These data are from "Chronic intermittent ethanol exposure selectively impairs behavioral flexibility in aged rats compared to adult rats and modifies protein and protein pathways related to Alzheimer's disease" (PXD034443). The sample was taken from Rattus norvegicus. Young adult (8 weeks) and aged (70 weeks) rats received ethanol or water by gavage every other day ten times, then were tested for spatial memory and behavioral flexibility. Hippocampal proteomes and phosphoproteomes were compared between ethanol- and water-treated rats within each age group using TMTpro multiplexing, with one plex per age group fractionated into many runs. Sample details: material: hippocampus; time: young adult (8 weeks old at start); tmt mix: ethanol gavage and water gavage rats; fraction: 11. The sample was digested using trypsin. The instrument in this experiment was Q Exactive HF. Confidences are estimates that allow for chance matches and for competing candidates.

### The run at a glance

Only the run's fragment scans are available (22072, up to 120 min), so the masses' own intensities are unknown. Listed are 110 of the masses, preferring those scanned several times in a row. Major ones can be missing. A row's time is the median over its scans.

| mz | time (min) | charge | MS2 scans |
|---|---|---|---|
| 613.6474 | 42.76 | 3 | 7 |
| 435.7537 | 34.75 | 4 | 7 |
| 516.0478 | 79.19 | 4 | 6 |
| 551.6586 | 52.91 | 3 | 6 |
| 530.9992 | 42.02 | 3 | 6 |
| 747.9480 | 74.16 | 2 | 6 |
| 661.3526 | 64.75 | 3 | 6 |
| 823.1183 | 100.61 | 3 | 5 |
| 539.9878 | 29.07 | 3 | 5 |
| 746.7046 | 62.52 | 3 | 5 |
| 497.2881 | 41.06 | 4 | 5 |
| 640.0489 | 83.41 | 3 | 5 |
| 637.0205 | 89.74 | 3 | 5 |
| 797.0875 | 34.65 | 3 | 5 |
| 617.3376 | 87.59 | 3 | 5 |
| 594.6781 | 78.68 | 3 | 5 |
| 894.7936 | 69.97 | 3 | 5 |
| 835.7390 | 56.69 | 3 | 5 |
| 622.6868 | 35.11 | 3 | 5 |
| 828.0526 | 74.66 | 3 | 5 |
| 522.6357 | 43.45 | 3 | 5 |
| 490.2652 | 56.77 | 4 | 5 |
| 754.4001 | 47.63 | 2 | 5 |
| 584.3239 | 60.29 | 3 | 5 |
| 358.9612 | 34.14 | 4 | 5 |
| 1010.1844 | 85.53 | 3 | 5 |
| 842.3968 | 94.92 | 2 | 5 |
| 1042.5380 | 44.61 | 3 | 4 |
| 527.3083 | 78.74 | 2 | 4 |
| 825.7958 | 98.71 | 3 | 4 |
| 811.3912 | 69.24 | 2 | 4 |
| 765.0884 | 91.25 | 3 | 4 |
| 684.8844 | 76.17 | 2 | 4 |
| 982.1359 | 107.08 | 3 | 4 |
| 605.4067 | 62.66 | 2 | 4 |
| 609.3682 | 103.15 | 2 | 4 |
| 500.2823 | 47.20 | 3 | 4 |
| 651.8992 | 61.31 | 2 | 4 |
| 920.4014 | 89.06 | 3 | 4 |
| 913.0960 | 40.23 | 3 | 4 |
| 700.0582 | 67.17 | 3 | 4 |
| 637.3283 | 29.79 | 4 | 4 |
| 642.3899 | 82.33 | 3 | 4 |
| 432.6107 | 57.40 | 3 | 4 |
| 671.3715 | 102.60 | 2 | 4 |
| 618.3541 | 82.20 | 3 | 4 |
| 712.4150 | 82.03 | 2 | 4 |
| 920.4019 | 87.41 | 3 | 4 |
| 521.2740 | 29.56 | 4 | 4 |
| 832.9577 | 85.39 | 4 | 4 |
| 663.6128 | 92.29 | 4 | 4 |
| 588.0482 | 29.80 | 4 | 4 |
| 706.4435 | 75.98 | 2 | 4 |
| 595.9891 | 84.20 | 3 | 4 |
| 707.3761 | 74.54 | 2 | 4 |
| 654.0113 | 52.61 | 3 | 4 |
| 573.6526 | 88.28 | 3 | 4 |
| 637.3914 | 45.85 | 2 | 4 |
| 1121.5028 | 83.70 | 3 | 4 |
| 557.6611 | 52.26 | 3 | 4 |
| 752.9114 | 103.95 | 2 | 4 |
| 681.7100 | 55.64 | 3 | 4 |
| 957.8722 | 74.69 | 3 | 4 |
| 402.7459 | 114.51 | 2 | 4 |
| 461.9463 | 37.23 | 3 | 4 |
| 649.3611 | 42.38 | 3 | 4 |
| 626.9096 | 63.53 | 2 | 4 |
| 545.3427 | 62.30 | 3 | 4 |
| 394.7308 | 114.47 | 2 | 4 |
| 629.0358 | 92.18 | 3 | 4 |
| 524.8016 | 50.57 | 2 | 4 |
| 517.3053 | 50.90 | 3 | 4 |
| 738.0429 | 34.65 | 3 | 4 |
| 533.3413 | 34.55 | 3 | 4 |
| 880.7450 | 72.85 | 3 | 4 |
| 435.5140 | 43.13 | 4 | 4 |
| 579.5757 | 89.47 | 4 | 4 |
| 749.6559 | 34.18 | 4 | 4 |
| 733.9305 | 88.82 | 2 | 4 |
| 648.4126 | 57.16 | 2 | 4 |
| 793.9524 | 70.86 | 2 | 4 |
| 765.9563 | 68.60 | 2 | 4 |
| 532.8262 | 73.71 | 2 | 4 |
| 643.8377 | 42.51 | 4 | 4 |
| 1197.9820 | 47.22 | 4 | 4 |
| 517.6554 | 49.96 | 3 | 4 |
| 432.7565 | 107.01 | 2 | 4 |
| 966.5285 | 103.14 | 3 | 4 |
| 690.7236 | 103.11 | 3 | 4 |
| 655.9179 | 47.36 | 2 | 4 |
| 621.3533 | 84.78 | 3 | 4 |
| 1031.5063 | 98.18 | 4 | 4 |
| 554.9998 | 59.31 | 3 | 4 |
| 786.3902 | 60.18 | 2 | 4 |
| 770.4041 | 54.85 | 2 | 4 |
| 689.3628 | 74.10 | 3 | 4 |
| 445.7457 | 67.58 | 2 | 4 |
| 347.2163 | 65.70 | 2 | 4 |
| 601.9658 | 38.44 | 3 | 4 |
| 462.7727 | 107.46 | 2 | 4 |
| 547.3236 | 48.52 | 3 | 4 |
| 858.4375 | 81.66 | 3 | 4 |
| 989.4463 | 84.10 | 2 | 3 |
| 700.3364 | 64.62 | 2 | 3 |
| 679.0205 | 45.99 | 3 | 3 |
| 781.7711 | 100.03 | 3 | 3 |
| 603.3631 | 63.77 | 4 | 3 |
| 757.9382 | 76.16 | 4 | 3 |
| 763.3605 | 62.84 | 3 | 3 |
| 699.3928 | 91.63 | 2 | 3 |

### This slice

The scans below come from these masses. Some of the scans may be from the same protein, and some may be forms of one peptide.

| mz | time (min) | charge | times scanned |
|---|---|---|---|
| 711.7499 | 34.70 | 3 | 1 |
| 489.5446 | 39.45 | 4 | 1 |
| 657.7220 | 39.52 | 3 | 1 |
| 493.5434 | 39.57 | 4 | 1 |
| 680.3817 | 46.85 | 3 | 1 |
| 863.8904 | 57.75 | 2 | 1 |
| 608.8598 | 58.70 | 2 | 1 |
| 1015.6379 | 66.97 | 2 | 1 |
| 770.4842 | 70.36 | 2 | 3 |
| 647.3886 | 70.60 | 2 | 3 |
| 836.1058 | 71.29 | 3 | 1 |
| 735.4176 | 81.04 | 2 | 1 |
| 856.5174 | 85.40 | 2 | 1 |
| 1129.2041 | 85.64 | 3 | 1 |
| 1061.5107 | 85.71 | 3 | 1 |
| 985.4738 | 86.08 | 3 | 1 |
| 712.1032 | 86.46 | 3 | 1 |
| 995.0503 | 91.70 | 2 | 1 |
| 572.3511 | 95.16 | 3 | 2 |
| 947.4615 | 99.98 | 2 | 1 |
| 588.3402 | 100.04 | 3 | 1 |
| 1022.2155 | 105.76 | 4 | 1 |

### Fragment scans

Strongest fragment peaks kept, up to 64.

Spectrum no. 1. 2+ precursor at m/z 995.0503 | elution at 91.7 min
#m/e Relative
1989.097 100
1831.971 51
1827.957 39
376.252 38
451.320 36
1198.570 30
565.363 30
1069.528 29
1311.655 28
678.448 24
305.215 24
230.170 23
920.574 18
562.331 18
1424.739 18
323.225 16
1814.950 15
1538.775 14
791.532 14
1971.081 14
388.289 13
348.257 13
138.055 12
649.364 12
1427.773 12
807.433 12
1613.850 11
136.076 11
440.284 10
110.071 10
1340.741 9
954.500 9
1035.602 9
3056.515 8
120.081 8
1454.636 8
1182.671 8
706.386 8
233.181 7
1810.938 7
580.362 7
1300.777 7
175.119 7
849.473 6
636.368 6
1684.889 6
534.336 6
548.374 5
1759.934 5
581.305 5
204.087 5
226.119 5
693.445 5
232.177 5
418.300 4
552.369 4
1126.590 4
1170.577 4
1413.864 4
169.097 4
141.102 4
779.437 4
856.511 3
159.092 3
Peak labels:
immonium F	120.081
immonium W	159.092
whole tag	305.215
a(1)	348.257
b(1)	376.252
y(1)	451.320
a(2)	534.336
b(2)	562.331
y(2)	565.363
b(3)	649.364
y(3)	678.448
b(4)	706.386
a(5)	779.437
y(4)	791.532
b(5)	807.433
y(5)	920.574
b(6)	954.500
y(6)	1035.602
b(7)	1069.528
a(8)	1170.577
y(7)	1182.671
b(8)	1198.570
b(9)	1311.655
y(9)	1340.741
b(10)	1424.739
y(10)	1427.773
b(11)	1538.775
y(11)	1613.850
parent	1989.097
Best candidate: (tmtpro)-AWSGTFDELLNK(tmtpro) (99%)
From: Cationic amino acid transporter 2 (Slc7a2, B5D5N9)

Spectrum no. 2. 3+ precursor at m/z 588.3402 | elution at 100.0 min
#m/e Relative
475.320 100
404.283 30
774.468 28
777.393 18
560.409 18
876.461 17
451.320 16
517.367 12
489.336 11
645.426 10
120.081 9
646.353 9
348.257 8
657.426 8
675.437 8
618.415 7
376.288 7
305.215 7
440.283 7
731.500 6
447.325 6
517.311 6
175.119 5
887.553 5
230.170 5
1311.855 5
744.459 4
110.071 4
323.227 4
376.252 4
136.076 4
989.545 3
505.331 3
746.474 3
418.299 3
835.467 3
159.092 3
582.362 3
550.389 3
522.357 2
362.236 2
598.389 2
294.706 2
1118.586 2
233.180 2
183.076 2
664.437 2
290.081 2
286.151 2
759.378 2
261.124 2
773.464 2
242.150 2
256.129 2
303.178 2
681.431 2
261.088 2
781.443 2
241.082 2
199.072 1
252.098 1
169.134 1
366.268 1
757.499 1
Peak labels:
y(1)	175.119
y(2)-NH3	286.151
y(2)	303.178
whole tag	305.215
a(1)	376.288
b(1)	404.283
y(4)	517.311
b(2)	517.367
b(3)	645.426
y(5)	646.353
a(4)	746.474
y(6)-H2O	759.378
b(4)	774.468
y(6)	777.393
y(7)	876.461
b(5)	887.553
y(8)	989.545
y(9)	1118.586
Best candidate: (tmtpro)-VLQEIVMETLQR (99%)
From: Zinc finger, SWIM-type containing 8 (Zswim8, A0A8I6B124)

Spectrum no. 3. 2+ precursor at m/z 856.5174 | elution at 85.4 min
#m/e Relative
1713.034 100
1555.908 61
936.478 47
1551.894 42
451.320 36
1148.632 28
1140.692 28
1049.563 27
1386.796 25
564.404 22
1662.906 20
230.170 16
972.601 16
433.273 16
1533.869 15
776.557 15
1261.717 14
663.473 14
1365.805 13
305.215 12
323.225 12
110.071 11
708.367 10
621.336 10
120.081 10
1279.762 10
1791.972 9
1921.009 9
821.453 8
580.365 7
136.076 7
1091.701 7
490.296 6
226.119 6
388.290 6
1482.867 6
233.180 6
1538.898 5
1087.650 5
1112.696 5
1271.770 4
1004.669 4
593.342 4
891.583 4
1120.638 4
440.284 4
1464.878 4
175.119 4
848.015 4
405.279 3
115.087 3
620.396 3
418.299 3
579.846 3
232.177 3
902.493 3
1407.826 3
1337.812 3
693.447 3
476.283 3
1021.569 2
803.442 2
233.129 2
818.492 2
Peak labels:
whole tag	305.215
a(1)	405.279
b(1)	433.273
y(1)	451.320
b(2)	490.296
y(2)	564.404
a(3)	593.342
b(3)	621.336
y(3)	663.473
b(4)	708.367
y(4)	776.557
b(5)-H2O	803.442
b(5)	821.453
y(5)	891.583
b(6)	936.478
y(6)	1004.669
a(7)	1021.569
b(7)	1049.563
y(7)	1091.701
a(8)	1120.638
b(8)	1148.632
b(9)	1261.717
y(9)	1279.762
Best candidate: (tmtpro)-QGMSLDIVLK(tmtpro) (99%)
From: PRKCA-binding protein (Pick1, Q9EP80)

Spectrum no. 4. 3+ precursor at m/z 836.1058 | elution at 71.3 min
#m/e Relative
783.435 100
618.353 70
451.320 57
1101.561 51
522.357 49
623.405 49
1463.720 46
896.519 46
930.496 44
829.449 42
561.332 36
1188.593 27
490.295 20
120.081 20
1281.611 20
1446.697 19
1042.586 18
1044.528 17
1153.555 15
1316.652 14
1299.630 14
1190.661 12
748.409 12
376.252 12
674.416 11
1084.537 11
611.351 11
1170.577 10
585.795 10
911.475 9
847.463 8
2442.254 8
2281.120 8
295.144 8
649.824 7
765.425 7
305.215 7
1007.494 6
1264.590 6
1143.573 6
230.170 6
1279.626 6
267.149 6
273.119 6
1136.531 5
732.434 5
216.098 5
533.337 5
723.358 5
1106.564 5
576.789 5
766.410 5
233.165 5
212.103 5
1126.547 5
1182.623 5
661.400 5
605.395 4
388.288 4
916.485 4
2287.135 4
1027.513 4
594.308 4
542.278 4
Peak labels:
immonium F	120.081
int(PN)	212.103
int(NT)	216.098
int(FF-CO)	267.149
int(TNG)	273.119
int(FF)	295.144
whole tag	305.215
b(1)	376.252
y(1)	451.320
b(2)	490.295
y(2)	522.357
a(3)	533.337
b(3)	561.332
y(3)-H2O	605.395
b(4)	618.353
y(3)	623.405
y(4)-H2O	765.425
y(4)-NH3	766.410
y(4)	783.435
b(6)	829.449
y(5)	896.519
b(7)	930.496
b(8)-NH3	1027.513
b(9)-NH3	1084.537
b(9)	1101.561
b(10)-H2O	1170.577
b(10)	1188.593
y(7)	1190.661
b(11)-NH3	1299.630
b(11)	1316.652
b(12)-NH3	1446.697
b(12)	1463.720
Best candidate: (tmtpro)-ANAGPNTNGSQFFIC(cam)TAK(tmtpro) (99%)
From: Peptidyl-prolyl cis-trans isomerase A (Ppia, P10111)

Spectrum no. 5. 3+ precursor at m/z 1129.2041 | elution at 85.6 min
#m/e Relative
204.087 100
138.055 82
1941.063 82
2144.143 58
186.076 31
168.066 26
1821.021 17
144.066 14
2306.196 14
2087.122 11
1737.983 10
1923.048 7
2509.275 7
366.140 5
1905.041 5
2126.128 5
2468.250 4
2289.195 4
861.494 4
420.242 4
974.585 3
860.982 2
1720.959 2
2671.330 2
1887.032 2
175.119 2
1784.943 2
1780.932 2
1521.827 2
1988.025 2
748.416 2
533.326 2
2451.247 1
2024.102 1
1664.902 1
Peak labels:
ox HexNAc fragment	138.055
ox HexNAc fragment	144.066
ox HexNAc-2H2O	168.066
y(1)	175.119
ox HexNAc-H2O	186.076
ox HexNAc	204.087
ox HexHexNAc	366.140
b(1)	420.242
b(2)	533.326
b(4)	748.416
b(5)	861.494
b(6)	974.585
Y0	1737.983
Y1	1941.063
Y1+Fuc	2087.122
Y2	2144.143
Y3	2306.196
Y4	2468.250
Best candidate: (tmtpro)-DITNLIN(HexNAc5Hex3Fuc1)NTFIR (90%)
From: Sortilin (Sort1, O54861)

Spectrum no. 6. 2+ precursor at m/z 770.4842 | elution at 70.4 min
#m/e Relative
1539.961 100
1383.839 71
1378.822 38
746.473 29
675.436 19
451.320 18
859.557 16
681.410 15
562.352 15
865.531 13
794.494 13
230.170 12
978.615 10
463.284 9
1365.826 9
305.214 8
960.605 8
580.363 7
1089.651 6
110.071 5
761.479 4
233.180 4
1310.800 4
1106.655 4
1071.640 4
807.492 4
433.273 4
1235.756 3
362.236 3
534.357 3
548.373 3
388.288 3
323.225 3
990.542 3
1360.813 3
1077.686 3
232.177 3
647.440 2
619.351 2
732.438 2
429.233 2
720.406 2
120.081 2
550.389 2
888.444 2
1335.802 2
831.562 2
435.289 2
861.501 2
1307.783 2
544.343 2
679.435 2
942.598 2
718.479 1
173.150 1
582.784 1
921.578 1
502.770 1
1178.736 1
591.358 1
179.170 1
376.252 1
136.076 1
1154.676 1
Peak labels:
whole tag	305.214
b(1)	362.236
y(5)(2+)	433.273
a(2)	435.289
y(1)	451.320
b(2)	463.284
a(3)	534.357
b(3)-H2O	544.343
b(3)	562.352
y(2)	580.363
a(4)	647.440
b(4)	675.436
y(3)	681.410
a(5)	718.479
b(5)	746.473
parent-H2O(2+)	761.479
y(4)	794.494
a(6)	831.562
b(6)	859.557
y(5)	865.531
b(7)-H2O	942.598
b(7)	960.605
y(6)	978.615
b(8)-H2O	1071.640
y(7)	1077.686
b(8)	1089.651
y(8)	1178.736
parent	1539.961
Best candidate: (tmtpro)-GTVLALTEK(tmtpro) (99%)
From: protein disulfide-isomerase (Txndc5, A0ABK0M279)

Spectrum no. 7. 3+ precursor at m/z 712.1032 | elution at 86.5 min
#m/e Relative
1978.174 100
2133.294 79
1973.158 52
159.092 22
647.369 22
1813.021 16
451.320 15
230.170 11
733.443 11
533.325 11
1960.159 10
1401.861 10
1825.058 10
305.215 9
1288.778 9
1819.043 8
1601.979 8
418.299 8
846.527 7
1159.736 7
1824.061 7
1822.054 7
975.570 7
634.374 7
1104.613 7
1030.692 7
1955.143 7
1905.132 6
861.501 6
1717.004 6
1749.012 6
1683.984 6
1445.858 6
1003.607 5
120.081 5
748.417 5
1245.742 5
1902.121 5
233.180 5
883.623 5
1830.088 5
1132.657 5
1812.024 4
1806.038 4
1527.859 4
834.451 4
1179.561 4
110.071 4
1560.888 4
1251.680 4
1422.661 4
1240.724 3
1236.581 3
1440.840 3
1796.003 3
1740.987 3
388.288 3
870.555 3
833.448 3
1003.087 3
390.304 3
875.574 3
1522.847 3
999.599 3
Peak labels:
immonium F	120.081
whole tag	305.215
a(1)	390.304
b(1)	418.299
y(1)	451.320
b(2)	533.325
b(3)	634.374
b(4)	733.443
b(5)	846.527
y(2)	883.623
b(6)	975.570
y(3)	1030.692
b(7)	1104.613
y(4)	1159.736
b(8)	1251.680
y(5)	1288.778
y(6)	1401.861
y(8)	1601.979
b(9)	1683.984
y(9)	1717.004
Best candidate: (tmtpro)-LDTVLEEFK(tmtpro)K(tmtpro) (99%)
From: Metal transporter (Cnnm1, A0A8I6G7K3)

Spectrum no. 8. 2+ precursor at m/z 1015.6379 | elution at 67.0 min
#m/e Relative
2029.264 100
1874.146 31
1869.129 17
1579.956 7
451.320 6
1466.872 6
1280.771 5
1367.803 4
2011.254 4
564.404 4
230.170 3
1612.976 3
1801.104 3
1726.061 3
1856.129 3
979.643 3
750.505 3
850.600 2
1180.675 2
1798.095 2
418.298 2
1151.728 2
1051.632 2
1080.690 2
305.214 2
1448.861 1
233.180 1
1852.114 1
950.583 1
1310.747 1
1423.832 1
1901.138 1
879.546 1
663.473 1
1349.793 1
Peak labels:
whole tag	305.214
b(1)	418.298
y(1)	451.320
y(2)	564.404
y(3)	663.473
y(4)	750.505
b(2)	850.600
y(5)	879.546
y(6)	950.583
b(3)	979.643
y(7)	1051.632
b(4)	1080.690
b(5)	1151.728
y(8)	1180.675
b(6)	1280.771
b(7)-H2O	1349.793
b(7)	1367.803
b(8)-H2O	1448.861
b(8)	1466.872
b(9)	1579.956
y(9)	1612.976
Best candidate: (tmtpro)-LK(tmtpro)ETAESVLK(tmtpro) (99%)
From: Heat shock 70 kDa protein 4 (Hspa4, O88600)

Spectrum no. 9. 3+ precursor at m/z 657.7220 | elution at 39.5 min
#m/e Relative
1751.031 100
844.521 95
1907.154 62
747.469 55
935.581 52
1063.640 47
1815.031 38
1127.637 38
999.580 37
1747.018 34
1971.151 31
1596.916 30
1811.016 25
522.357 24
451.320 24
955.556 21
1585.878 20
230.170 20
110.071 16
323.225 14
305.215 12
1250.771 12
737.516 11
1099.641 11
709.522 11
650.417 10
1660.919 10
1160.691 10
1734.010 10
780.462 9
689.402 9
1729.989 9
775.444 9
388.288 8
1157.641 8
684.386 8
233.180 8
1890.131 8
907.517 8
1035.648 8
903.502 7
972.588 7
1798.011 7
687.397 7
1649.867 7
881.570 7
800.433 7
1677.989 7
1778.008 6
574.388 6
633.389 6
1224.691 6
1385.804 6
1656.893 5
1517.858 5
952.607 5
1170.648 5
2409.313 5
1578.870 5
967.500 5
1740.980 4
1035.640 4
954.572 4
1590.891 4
Peak labels:
whole tag	305.215
y(1)	451.320
y(2)	522.357
y(3)-NH3	633.389
y(3)	650.417
a(1)	709.522
b(1)	737.516
y(4)	747.469
y(5)	844.521
b(3)-CH4SO	935.581
y(6)-NH3	955.556
y(6)	972.588
b(3)	999.580
b(4)-CH4SO	1063.640
a(4)	1099.641
b(4)	1127.637
b(5)-CH4SO	1160.691
y(8)-CH4SO	1170.648
b(5)	1224.691
b(7)-CH4SO	1385.804
parent	1971.151
Best candidate: (tmtpro)-K(tmtpro)M(ox)DQPPQAK(tmtpro) (99%)
From: Heat shock 70 kDa protein 4 (Hspa4, O88600)

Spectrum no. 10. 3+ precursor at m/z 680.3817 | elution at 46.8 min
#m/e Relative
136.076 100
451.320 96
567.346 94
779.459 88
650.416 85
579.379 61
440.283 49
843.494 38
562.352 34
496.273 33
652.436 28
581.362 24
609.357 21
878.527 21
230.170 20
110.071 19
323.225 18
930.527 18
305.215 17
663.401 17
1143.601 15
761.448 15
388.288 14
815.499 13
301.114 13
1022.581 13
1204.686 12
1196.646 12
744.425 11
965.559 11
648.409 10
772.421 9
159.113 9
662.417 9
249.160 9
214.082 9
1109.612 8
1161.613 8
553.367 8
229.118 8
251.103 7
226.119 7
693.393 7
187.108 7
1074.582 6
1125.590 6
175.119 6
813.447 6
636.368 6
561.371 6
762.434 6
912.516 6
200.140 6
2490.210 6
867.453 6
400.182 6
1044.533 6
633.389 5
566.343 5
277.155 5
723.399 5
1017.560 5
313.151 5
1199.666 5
Peak labels:
immonium Y	136.076
int(SV-CO)	159.113
int(SV)	187.108
int(VE)	229.118
int(YI-CO)	249.160
int(YS)	251.103
int(YI)	277.155
whole tag	305.215
y(1)	451.320
y(2)-H2O	561.371
y(2)-NH3	562.352
b(2)	567.346
y(2)	579.379
y(3)-NH3	633.389
y(3)	650.416
a(3)	652.436
b(3)-H2O	662.417
y(4)-H2O	761.448
y(4)-NH3	762.434
y(4)	779.459
a(4)	815.499
b(4)	843.494
y(5)	878.527
b(5)-H2O	912.516
b(5)	930.527
y(6)	965.559
b(6)	1017.560
y(7)	1022.581
b(7)	1074.582
y(8)	1109.612
b(8)-H2O	1143.601
b(8)	1161.613
y(9)	1196.646
Best candidate: (tmtpro)-VYIYSSGSVEAQK(tmtpro) (99%)
From: Enolase-phosphatase E1 (Enoph1, Q5PPH0)

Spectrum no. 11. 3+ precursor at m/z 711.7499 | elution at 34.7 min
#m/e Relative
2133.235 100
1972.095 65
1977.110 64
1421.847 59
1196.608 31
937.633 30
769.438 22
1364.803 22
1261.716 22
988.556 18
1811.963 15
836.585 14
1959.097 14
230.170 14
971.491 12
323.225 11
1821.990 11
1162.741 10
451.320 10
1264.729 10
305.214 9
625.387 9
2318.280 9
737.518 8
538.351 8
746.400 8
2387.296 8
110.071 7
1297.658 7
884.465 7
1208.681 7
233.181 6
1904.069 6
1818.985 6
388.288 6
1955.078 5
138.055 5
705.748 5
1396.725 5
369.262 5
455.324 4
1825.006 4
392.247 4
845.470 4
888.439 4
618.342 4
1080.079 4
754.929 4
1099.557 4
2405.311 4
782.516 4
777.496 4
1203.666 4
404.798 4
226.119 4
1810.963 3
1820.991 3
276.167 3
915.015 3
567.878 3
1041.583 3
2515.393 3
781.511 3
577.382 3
Peak labels:
whole tag	305.214
b(1)(2+)	369.262
y(1)	451.320
y(2)	538.351
y(3)	625.387
parent-H2O(3+)	705.748
b(1)	737.518
b(9)(2+)	754.929
y(5)	769.438
b(2)	836.585
y(6)	884.465
b(3)	937.633
y(7)	971.491
y(8)	1099.557
b(5)	1162.741
y(9)	1196.608
y(10)	1297.658
b(7)	1364.803
y(11)	1396.725
parent	2133.235
Best candidate: (tmtpro)-K(tmtpro)VTPQSDGSSSK(tmtpro) (99%)
From: Heat shock 70 kDa protein 4 (Hspa4, O88600)

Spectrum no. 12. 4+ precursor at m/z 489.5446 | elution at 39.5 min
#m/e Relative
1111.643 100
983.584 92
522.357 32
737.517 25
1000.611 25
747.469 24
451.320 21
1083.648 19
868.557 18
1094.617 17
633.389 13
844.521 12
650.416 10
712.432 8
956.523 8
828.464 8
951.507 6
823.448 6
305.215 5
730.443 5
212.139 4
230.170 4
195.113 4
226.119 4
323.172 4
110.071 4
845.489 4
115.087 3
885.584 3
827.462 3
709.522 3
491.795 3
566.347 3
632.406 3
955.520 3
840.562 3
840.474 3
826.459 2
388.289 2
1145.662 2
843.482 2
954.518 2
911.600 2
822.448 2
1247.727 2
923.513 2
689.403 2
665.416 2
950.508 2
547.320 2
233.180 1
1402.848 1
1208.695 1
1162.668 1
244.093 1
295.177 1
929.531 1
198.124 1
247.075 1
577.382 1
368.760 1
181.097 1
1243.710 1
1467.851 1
Compared with scan 9, this peptide measures about 15.99 Da lighter. The peaks in common include scan 9's b(1), y(1), y(2), y(3), y(4) and y(5). Moved by the same mass: scan 9's b(3) to 983.584, b(4) to 1111.643, b(5) to 1208.695.
Peak labels:
int(PP)	195.113
int(QP-CO)	198.124
int(QP)	226.119
int(DQ)	244.093
int(MD)	247.075
whole tag	305.215
int(QPP)	323.172
y(1)	451.320
y(2)	522.357
b(4)-H2O(2+)	547.320
y(3)-H2O	632.406
y(3)-NH3	633.389
y(3)	650.416
a(1)	709.522
y(4)-NH3	730.443
b(1)	737.517
y(4)	747.469
a(2)	840.562
y(5)	844.521
b(2)	868.557
b(3)	983.584
a(4)	1083.648
b(4)-NH3	1094.617
b(4)	1111.643
b(5)	1208.695
Best candidate: (tmtpro)-K(tmtpro)MDQPPQAK(tmtpro) (99%)
From: Heat shock 70 kDa protein 4 (Hspa4, O88600)

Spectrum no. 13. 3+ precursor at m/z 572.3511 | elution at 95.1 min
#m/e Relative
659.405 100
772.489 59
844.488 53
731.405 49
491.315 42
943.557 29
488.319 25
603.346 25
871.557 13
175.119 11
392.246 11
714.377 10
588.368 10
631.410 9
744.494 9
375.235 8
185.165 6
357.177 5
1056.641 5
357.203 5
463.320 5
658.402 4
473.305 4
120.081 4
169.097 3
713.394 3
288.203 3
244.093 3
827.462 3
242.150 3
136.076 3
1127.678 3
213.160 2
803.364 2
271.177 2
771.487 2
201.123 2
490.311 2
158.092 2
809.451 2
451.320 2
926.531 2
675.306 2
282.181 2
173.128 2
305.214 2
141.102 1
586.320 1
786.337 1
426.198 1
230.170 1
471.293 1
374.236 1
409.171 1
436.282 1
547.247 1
Peak labels:
int(PA-CO)	141.102
y(1)-NH3	158.092
int(PA)	169.097
int(LS-CO)	173.128
y(1)	175.119
int(IV-CO)	185.165
int(LS)	201.123
int(IV)	213.160
int(LQ)	242.150
int(QD)	244.093
y(2)-NH3	271.177
int(PAI)	282.181
y(2)	288.203
whole tag	305.214
int(LQD)	357.177
y(6)-H2O(2+)	357.203
y(3)	375.235
b(1)	392.246
a(2)	463.320
y(4)-NH3	471.293
b(2)-H2O	473.305
y(4)	488.319
b(2)	491.315
y(5)-NH3	586.320
b(3)	588.368
y(5)	603.346
a(4)	631.410
b(4)	659.405
y(6)-H2O	713.394
y(6)-NH3	714.377
y(6)	731.405
a(5)	744.494
b(5)	772.489
y(7)-NH3	827.462
y(7)	844.488
b(6)	871.557
y(8)-NH3	926.531
y(8)	943.557
y(9)	1056.641
y(10)	1127.678
Best candidate: (tmtpro)-SVPAIVLQDLSLR (99%)
From: Synaptotagmin-12 (Syt12, P97610)

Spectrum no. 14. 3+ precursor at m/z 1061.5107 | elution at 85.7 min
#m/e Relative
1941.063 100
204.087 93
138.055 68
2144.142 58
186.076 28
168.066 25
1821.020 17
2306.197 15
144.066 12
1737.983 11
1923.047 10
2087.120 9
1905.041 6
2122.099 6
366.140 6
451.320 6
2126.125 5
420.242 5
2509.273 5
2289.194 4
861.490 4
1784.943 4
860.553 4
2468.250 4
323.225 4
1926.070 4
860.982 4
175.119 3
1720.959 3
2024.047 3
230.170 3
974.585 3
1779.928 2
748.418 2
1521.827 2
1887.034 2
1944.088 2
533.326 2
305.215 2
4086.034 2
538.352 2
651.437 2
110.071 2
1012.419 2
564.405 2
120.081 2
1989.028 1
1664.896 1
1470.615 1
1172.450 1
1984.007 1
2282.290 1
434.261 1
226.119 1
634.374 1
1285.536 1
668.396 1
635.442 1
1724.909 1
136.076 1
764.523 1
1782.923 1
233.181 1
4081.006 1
Peak labels:
immonium F	120.081
ox HexNAc fragment	138.055
ox HexNAc fragment	144.066
ox HexNAc-2H2O	168.066
y(1)	175.119
ox HexNAc-H2O	186.076
ox HexNAc	204.087
whole tag	305.215
ox HexHexNAc	366.140
b(1)	420.242
b(2)	533.326
b(3)	634.374
b(4)	748.418
b(6)	974.585
Y0	1737.983
Y1	1941.063
Y1+Fuc	2087.120
Y2	2144.142
Y3	2306.197
Y4	2468.250
Best candidate: (tmtpro)-DITNLIN(HexNAc4Hex3Fuc1)NTFIR (90%)
From: Sortilin (Sort1, O54861)

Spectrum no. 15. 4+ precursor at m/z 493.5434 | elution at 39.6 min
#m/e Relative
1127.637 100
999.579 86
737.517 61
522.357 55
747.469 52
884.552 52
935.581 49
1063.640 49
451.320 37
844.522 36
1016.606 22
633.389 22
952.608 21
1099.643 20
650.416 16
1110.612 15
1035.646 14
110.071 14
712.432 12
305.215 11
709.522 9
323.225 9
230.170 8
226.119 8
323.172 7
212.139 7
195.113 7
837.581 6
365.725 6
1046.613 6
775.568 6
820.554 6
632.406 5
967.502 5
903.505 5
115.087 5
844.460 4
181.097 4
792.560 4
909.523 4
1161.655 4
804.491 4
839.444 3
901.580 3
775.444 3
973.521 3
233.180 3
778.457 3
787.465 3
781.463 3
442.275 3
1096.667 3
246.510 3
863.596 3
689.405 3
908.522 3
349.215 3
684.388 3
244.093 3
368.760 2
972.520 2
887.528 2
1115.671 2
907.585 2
Same neutral mass as scan 9, in a different charge state and at about the same time. Shared peaks include that scan's b(1), b(3), b(4), y(1), y(2), y(3), y(4) and y(5).
Peak labels:
int(PP)	195.113
int(QP)	226.119
int(DQ)	244.093
whole tag	305.215
int(QPP)	323.172
y(4)-NH3(2+)	365.725
y(1)	451.320
y(2)	522.357
y(3)-H2O	632.406
y(3)-NH3	633.389
y(3)	650.416
a(1)	709.522
b(1)	737.517
y(4)	747.469
b(2)-CH4SO	820.554
y(5)	844.522
b(2)	884.552
b(3)-CH4SO	935.581
b(3)	999.579
b(4)-CH4SO	1063.640
a(4)	1099.643
b(4)-NH3	1110.612
b(4)	1127.637
Best candidate: (tmtpro)-K(tmtpro)M(ox)DQPPQAK(tmtpro) (99%)
From: Heat shock 70 kDa protein 4 (Hspa4, O88600)

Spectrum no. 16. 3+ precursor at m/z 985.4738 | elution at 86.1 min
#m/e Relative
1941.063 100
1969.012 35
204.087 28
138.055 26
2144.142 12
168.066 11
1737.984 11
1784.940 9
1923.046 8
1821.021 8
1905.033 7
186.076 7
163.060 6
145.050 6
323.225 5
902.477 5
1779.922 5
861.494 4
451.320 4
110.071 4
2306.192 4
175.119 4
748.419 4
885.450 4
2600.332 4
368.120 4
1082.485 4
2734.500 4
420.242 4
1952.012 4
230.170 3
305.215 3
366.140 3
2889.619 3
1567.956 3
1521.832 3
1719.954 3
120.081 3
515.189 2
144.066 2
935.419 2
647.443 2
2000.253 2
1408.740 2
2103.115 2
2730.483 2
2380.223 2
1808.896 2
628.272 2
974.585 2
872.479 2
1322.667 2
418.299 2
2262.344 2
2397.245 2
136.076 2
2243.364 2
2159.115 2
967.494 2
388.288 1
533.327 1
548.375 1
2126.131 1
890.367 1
Peak labels:
immonium F	120.081
ox HexNAc fragment	138.055
ox HexNAc fragment	144.066
ox HexNAc-2H2O	168.066
y(1)	175.119
ox HexNAc-H2O	186.076
ox HexNAc	204.087
whole tag	305.215
ox HexHexNAc	366.140
b(1)	420.242
b(2)	533.327
b(4)	748.419
b(5)	861.494
b(6)	974.585
Y0	1737.984
Y1	1941.063
Y2	2144.142
Y3	2306.192
Best candidate: (tmtpro)-DITNLIN(HexNAc2Hex5)NTFIR (90%)
From: Sortilin (Sort1, O54861)

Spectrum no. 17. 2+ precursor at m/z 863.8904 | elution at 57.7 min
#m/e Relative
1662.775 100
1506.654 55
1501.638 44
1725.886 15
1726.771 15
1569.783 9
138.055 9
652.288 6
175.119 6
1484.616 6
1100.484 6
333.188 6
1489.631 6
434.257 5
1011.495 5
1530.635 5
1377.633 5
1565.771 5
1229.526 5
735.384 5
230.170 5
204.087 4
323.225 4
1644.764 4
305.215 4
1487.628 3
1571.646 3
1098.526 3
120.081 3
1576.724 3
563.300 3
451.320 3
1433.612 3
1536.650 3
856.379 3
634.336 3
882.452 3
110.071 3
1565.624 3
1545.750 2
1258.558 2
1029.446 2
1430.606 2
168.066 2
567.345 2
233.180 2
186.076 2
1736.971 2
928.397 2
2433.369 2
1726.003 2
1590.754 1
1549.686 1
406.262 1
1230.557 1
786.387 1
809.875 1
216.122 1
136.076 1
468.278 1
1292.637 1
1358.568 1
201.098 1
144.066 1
Peak labels:
immonium F	120.081
y(1)	175.119
whole tag	305.215
a(1)	406.262
b(1)	434.257
b(2)	563.300
b(3)	634.336
y(5)-CH4SO	652.288
b(4)	735.384
b(5)	882.452
y(7)-CH4SO	928.397
b(6)	1011.495
y(8)-CH4SO	1029.446
b(7)	1098.526
y(9)-CH4SO	1100.484
y(10)-CH4SO	1229.526
a(8)	1230.557
b(8)	1258.558
parent	1726.771
Best candidate: (tmtpro)-EEATFESC(cam)FM(ox)R (90%)
From: Synaptotagmin-12 (Syt12, P97610)

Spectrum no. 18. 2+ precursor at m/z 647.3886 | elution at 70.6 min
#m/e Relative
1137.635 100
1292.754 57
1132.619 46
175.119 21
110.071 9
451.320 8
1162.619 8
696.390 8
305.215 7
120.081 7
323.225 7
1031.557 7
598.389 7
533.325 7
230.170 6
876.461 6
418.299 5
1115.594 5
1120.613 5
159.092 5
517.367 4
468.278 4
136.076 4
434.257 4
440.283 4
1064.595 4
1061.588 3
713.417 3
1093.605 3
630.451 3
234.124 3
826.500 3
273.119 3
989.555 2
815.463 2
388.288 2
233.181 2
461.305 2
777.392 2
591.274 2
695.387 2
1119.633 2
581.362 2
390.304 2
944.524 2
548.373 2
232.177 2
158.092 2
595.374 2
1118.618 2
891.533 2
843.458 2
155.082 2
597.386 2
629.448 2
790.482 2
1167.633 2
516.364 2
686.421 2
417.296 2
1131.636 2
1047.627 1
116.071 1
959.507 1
Peak labels: nothing assigned
Best candidate: unknown
Several fragments fit a peptide of similar m/z: (tmtpro)-IVLC(cam)TLDR (2+), giving y(1) 175.119, b(2) 517.367, b(3) 630.451, y(6) 777.392, b(4) 790.482, y(7) 876.461, b(5) 891.533, b(7) 1119.633

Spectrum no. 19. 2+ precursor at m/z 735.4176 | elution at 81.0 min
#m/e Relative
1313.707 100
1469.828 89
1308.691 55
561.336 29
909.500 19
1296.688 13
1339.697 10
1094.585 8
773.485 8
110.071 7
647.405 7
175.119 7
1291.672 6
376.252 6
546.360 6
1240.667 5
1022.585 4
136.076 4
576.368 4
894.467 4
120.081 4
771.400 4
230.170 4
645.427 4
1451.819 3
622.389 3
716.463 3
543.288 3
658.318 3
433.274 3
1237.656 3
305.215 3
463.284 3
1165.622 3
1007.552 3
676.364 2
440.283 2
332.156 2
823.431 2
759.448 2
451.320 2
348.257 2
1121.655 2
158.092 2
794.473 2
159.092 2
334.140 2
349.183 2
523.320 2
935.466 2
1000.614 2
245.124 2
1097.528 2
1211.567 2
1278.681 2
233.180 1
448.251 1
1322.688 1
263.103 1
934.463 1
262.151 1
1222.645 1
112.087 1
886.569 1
Peak labels:
immonium R-NH3	112.087
immonium F	120.081
y(1)-NH3	158.092
y(1)	175.119
y(2)-NH3	245.124
y(2)	262.151
whole tag	305.215
y(3)-NH3	332.156
int(AFD)	334.140
a(1)	348.257
y(3)	349.183
b(1)	376.252
y(4)	448.251
b(2)	463.284
y(5)	561.336
b(3)	576.368
b(4)	647.405
y(6)	676.364
b(5)	794.473
y(7)	823.431
y(8)	894.467
b(6)	909.500
y(9)	1007.552
b(7)	1022.585
y(10)	1094.585
b(8)	1121.655
parent	1469.828
Best candidate: (tmtpro)-ASLAFDLVSSR (99%)
From: Transmembrane anterior posterior transformation 1 (Tapt1, A0A8I6A632)

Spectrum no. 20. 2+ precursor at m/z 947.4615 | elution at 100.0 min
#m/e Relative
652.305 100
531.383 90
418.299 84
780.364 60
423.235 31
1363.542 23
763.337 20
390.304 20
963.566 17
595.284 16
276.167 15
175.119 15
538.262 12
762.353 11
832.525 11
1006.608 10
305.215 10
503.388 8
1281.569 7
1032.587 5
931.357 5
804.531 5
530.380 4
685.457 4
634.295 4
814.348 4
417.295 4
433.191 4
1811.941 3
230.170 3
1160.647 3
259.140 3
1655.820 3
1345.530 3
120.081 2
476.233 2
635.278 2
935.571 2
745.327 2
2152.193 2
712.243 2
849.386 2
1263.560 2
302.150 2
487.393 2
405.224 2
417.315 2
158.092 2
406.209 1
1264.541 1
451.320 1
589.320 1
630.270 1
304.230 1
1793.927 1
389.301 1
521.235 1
Peak labels:
immonium F	120.081
y(1)-NH3	158.092
y(1)	175.119
y(2)-NH3	259.140
y(2)	276.167
int(PGF)	302.150
whole tag	305.215
a(1)	390.304
y(3)-H2O	405.224
y(3)-NH3	406.209
b(1)	418.299
y(3)	423.235
int(PGFM)	433.191
a(2)	503.388
y(4)-NH3	521.235
b(2)	531.383
y(4)	538.262
y(5)	595.284
y(6)-H2O	634.295
y(6)-NH3	635.278
y(6)	652.305
b(4)	685.457
int(PGFMC(triox)Q)	712.243
y(7)-H2O	762.353
y(7)-NH3	763.337
y(7)	780.364
a(5)	804.531
b(5)	832.525
y(8)	931.357
a(6)	935.571
b(6)	963.566
y(12)-H2O	1345.530
y(12)	1363.542
Best candidate: (tmtpro)-IIPGFMC(triox)QGGDFTR (90%)
From: Peptidyl-prolyl cis-trans isomerase A (Ppia, P10111)

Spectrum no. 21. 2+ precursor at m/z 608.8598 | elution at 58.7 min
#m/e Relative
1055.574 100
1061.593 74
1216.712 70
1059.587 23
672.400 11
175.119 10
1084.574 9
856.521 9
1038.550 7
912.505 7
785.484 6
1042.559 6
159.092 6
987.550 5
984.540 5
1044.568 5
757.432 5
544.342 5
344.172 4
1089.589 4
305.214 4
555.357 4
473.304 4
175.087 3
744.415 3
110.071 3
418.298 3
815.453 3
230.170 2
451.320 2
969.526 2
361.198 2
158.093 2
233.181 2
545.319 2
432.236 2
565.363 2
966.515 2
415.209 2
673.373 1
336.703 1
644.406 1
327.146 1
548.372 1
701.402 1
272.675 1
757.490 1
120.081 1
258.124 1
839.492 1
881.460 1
Peak labels:
y(1)-NH3	158.093
immonium W	159.092
y(1)	175.119
whole tag	305.214
y(2)-NH3	344.172
y(2)	361.198
y(3)-NH3	415.209
y(3)	432.236
b(2)	473.304
b(3)	544.342
y(4)	545.319
a(4)	644.406
b(4)	672.400
y(5)	673.373
y(6)	744.415
a(5)	757.490
b(5)	785.484
y(7)	815.453
b(6)-NH3	839.492
b(6)	856.521
parent	1216.712
Best candidate: (tmtpro)-PAAQLAWR (99%)
From: Cell adhesion molecule 3 (Cadm3, Q1WIM3)

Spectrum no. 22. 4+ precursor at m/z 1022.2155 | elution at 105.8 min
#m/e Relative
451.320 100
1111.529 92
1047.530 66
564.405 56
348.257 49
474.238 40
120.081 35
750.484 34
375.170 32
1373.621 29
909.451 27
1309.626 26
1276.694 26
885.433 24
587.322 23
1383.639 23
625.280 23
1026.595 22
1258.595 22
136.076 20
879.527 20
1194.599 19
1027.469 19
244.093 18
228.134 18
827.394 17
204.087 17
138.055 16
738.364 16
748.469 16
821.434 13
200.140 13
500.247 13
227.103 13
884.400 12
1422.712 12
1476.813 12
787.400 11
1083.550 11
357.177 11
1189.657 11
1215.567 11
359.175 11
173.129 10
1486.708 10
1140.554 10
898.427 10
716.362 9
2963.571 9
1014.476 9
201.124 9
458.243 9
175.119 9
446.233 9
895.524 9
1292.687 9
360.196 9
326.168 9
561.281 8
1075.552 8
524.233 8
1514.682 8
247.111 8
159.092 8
Peak labels:
immonium F	120.081
a(2)	173.129
y(1)	175.119
b(2)	201.124
int(ADG)	244.093
int(LQD)	357.177
int(MIN)	359.175
b(5)	500.247
y(4)	524.233
y(5)-CH4SO	561.281
y(5)	625.280
y(6)	738.364
y(7)-CH4SO	821.434
b(8)	827.394
y(7)	885.433
b(9)	898.427
y(8)	1014.476
b(10)	1027.469
y(9)-CH4SO	1047.530
y(9)	1111.529
b(11)	1140.554
y(10)-CH4SO	1194.599
y(10)	1258.595
y(11)-CH4SO	1309.626
y(11)	1373.621
b(13)	1383.639
y(12)-CH4SO	1422.712
y(12)	1486.708
b(14)	1514.682
Best candidate: SLGQNPTEAELQDMINEVDADGNGTIDFPEFLTMM(ox)AR (50%) / SLGQNPTEAELQDMINEVDADGNGTIDFPEFLTM(ox)MAR (50%)
Localization is not certain.
From: Calmodulin-1 (Calm1, P0DP29)

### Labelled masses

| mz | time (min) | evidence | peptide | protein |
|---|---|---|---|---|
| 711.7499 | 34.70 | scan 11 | (tmtpro)-K(tmtpro)VTPQSDGSSSK(tmtpro) | Hspa4 |
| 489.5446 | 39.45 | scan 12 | (tmtpro)-K(tmtpro)MDQPPQAK(tmtpro) | Hspa4 |
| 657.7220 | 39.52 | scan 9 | (tmtpro)-K(tmtpro)M(ox)DQPPQAK(tmtpro) | Hspa4 |
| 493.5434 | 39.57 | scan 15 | (tmtpro)-K(tmtpro)M(ox)DQPPQAK(tmtpro) | Hspa4 |
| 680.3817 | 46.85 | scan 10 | (tmtpro)-VYIYSSGSVEAQK(tmtpro) | Enoph1 |
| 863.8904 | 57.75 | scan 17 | (tmtpro)-EEATFESC(cam)FM(ox)R | Syt12 |
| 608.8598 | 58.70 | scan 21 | (tmtpro)-PAAQLAWR | Cadm3 |
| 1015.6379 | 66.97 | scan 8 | (tmtpro)-LK(tmtpro)ETAESVLK(tmtpro) | Hspa4 |
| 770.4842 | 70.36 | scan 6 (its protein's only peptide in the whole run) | (tmtpro)-GTVLALTEK(tmtpro) | Txndc5 (rests on one peptide) |
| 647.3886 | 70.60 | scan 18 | not assigned | - |
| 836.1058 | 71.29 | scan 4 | (tmtpro)-ANAGPNTNGSQFFIC(cam)TAK(tmtpro) | Ppia |
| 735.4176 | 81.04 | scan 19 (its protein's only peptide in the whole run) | (tmtpro)-ASLAFDLVSSR | Tapt1 (rests on one peptide) |
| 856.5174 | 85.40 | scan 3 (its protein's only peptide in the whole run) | (tmtpro)-QGMSLDIVLK(tmtpro) | Pick1 (rests on one peptide) |
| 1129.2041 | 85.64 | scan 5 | (tmtpro)-DITNLIN(HexNAc5Hex3Fuc1)NTFIR | Sort1 |
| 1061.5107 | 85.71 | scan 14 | (tmtpro)-DITNLIN(HexNAc4Hex3Fuc1)NTFIR | Sort1 |
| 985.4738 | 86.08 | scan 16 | (tmtpro)-DITNLIN(HexNAc2Hex5)NTFIR | Sort1 |
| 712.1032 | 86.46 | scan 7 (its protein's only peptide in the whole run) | (tmtpro)-LDTVLEEFK(tmtpro)K(tmtpro) | Cnnm1 (rests on one peptide) |
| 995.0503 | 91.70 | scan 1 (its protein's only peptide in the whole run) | (tmtpro)-AWSGTFDELLNK(tmtpro) | Slc7a2 (rests on one peptide) |
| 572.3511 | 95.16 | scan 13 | (tmtpro)-SVPAIVLQDLSLR | Syt12 |
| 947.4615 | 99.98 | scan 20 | (tmtpro)-IIPGFMC(triox)QGGDFTR | Ppia |
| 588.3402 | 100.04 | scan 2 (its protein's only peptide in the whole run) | (tmtpro)-VLQEIVMETLQR | Zswim8 (rests on one peptide) |
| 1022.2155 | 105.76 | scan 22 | SLGQNPTEAELQDMINEVDADGNGTIDFPEFLTMM(ox)AR (site uncertain) | Calm1 |

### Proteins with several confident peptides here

- Scans 4 and 20: 2 peptides of Peptidyl-prolyl cis-trans isomerase A (Ppia, P10111). These scans cover residues 56-69 and 101-118 of its 164 residues.
- Scans 8, 9, 11, 12 and 15: 3 peptides of Heat shock 70 kDa protein 4 (Hspa4, O88600). These scans cover residues 125-134, 466-477 and 560-568 of its 840 residues.
- Scans 13 and 17: 2 peptides of Synaptotagmin-12 (Syt12, P97610). These scans cover residues 183-193 and 357-369 of its 421 residues.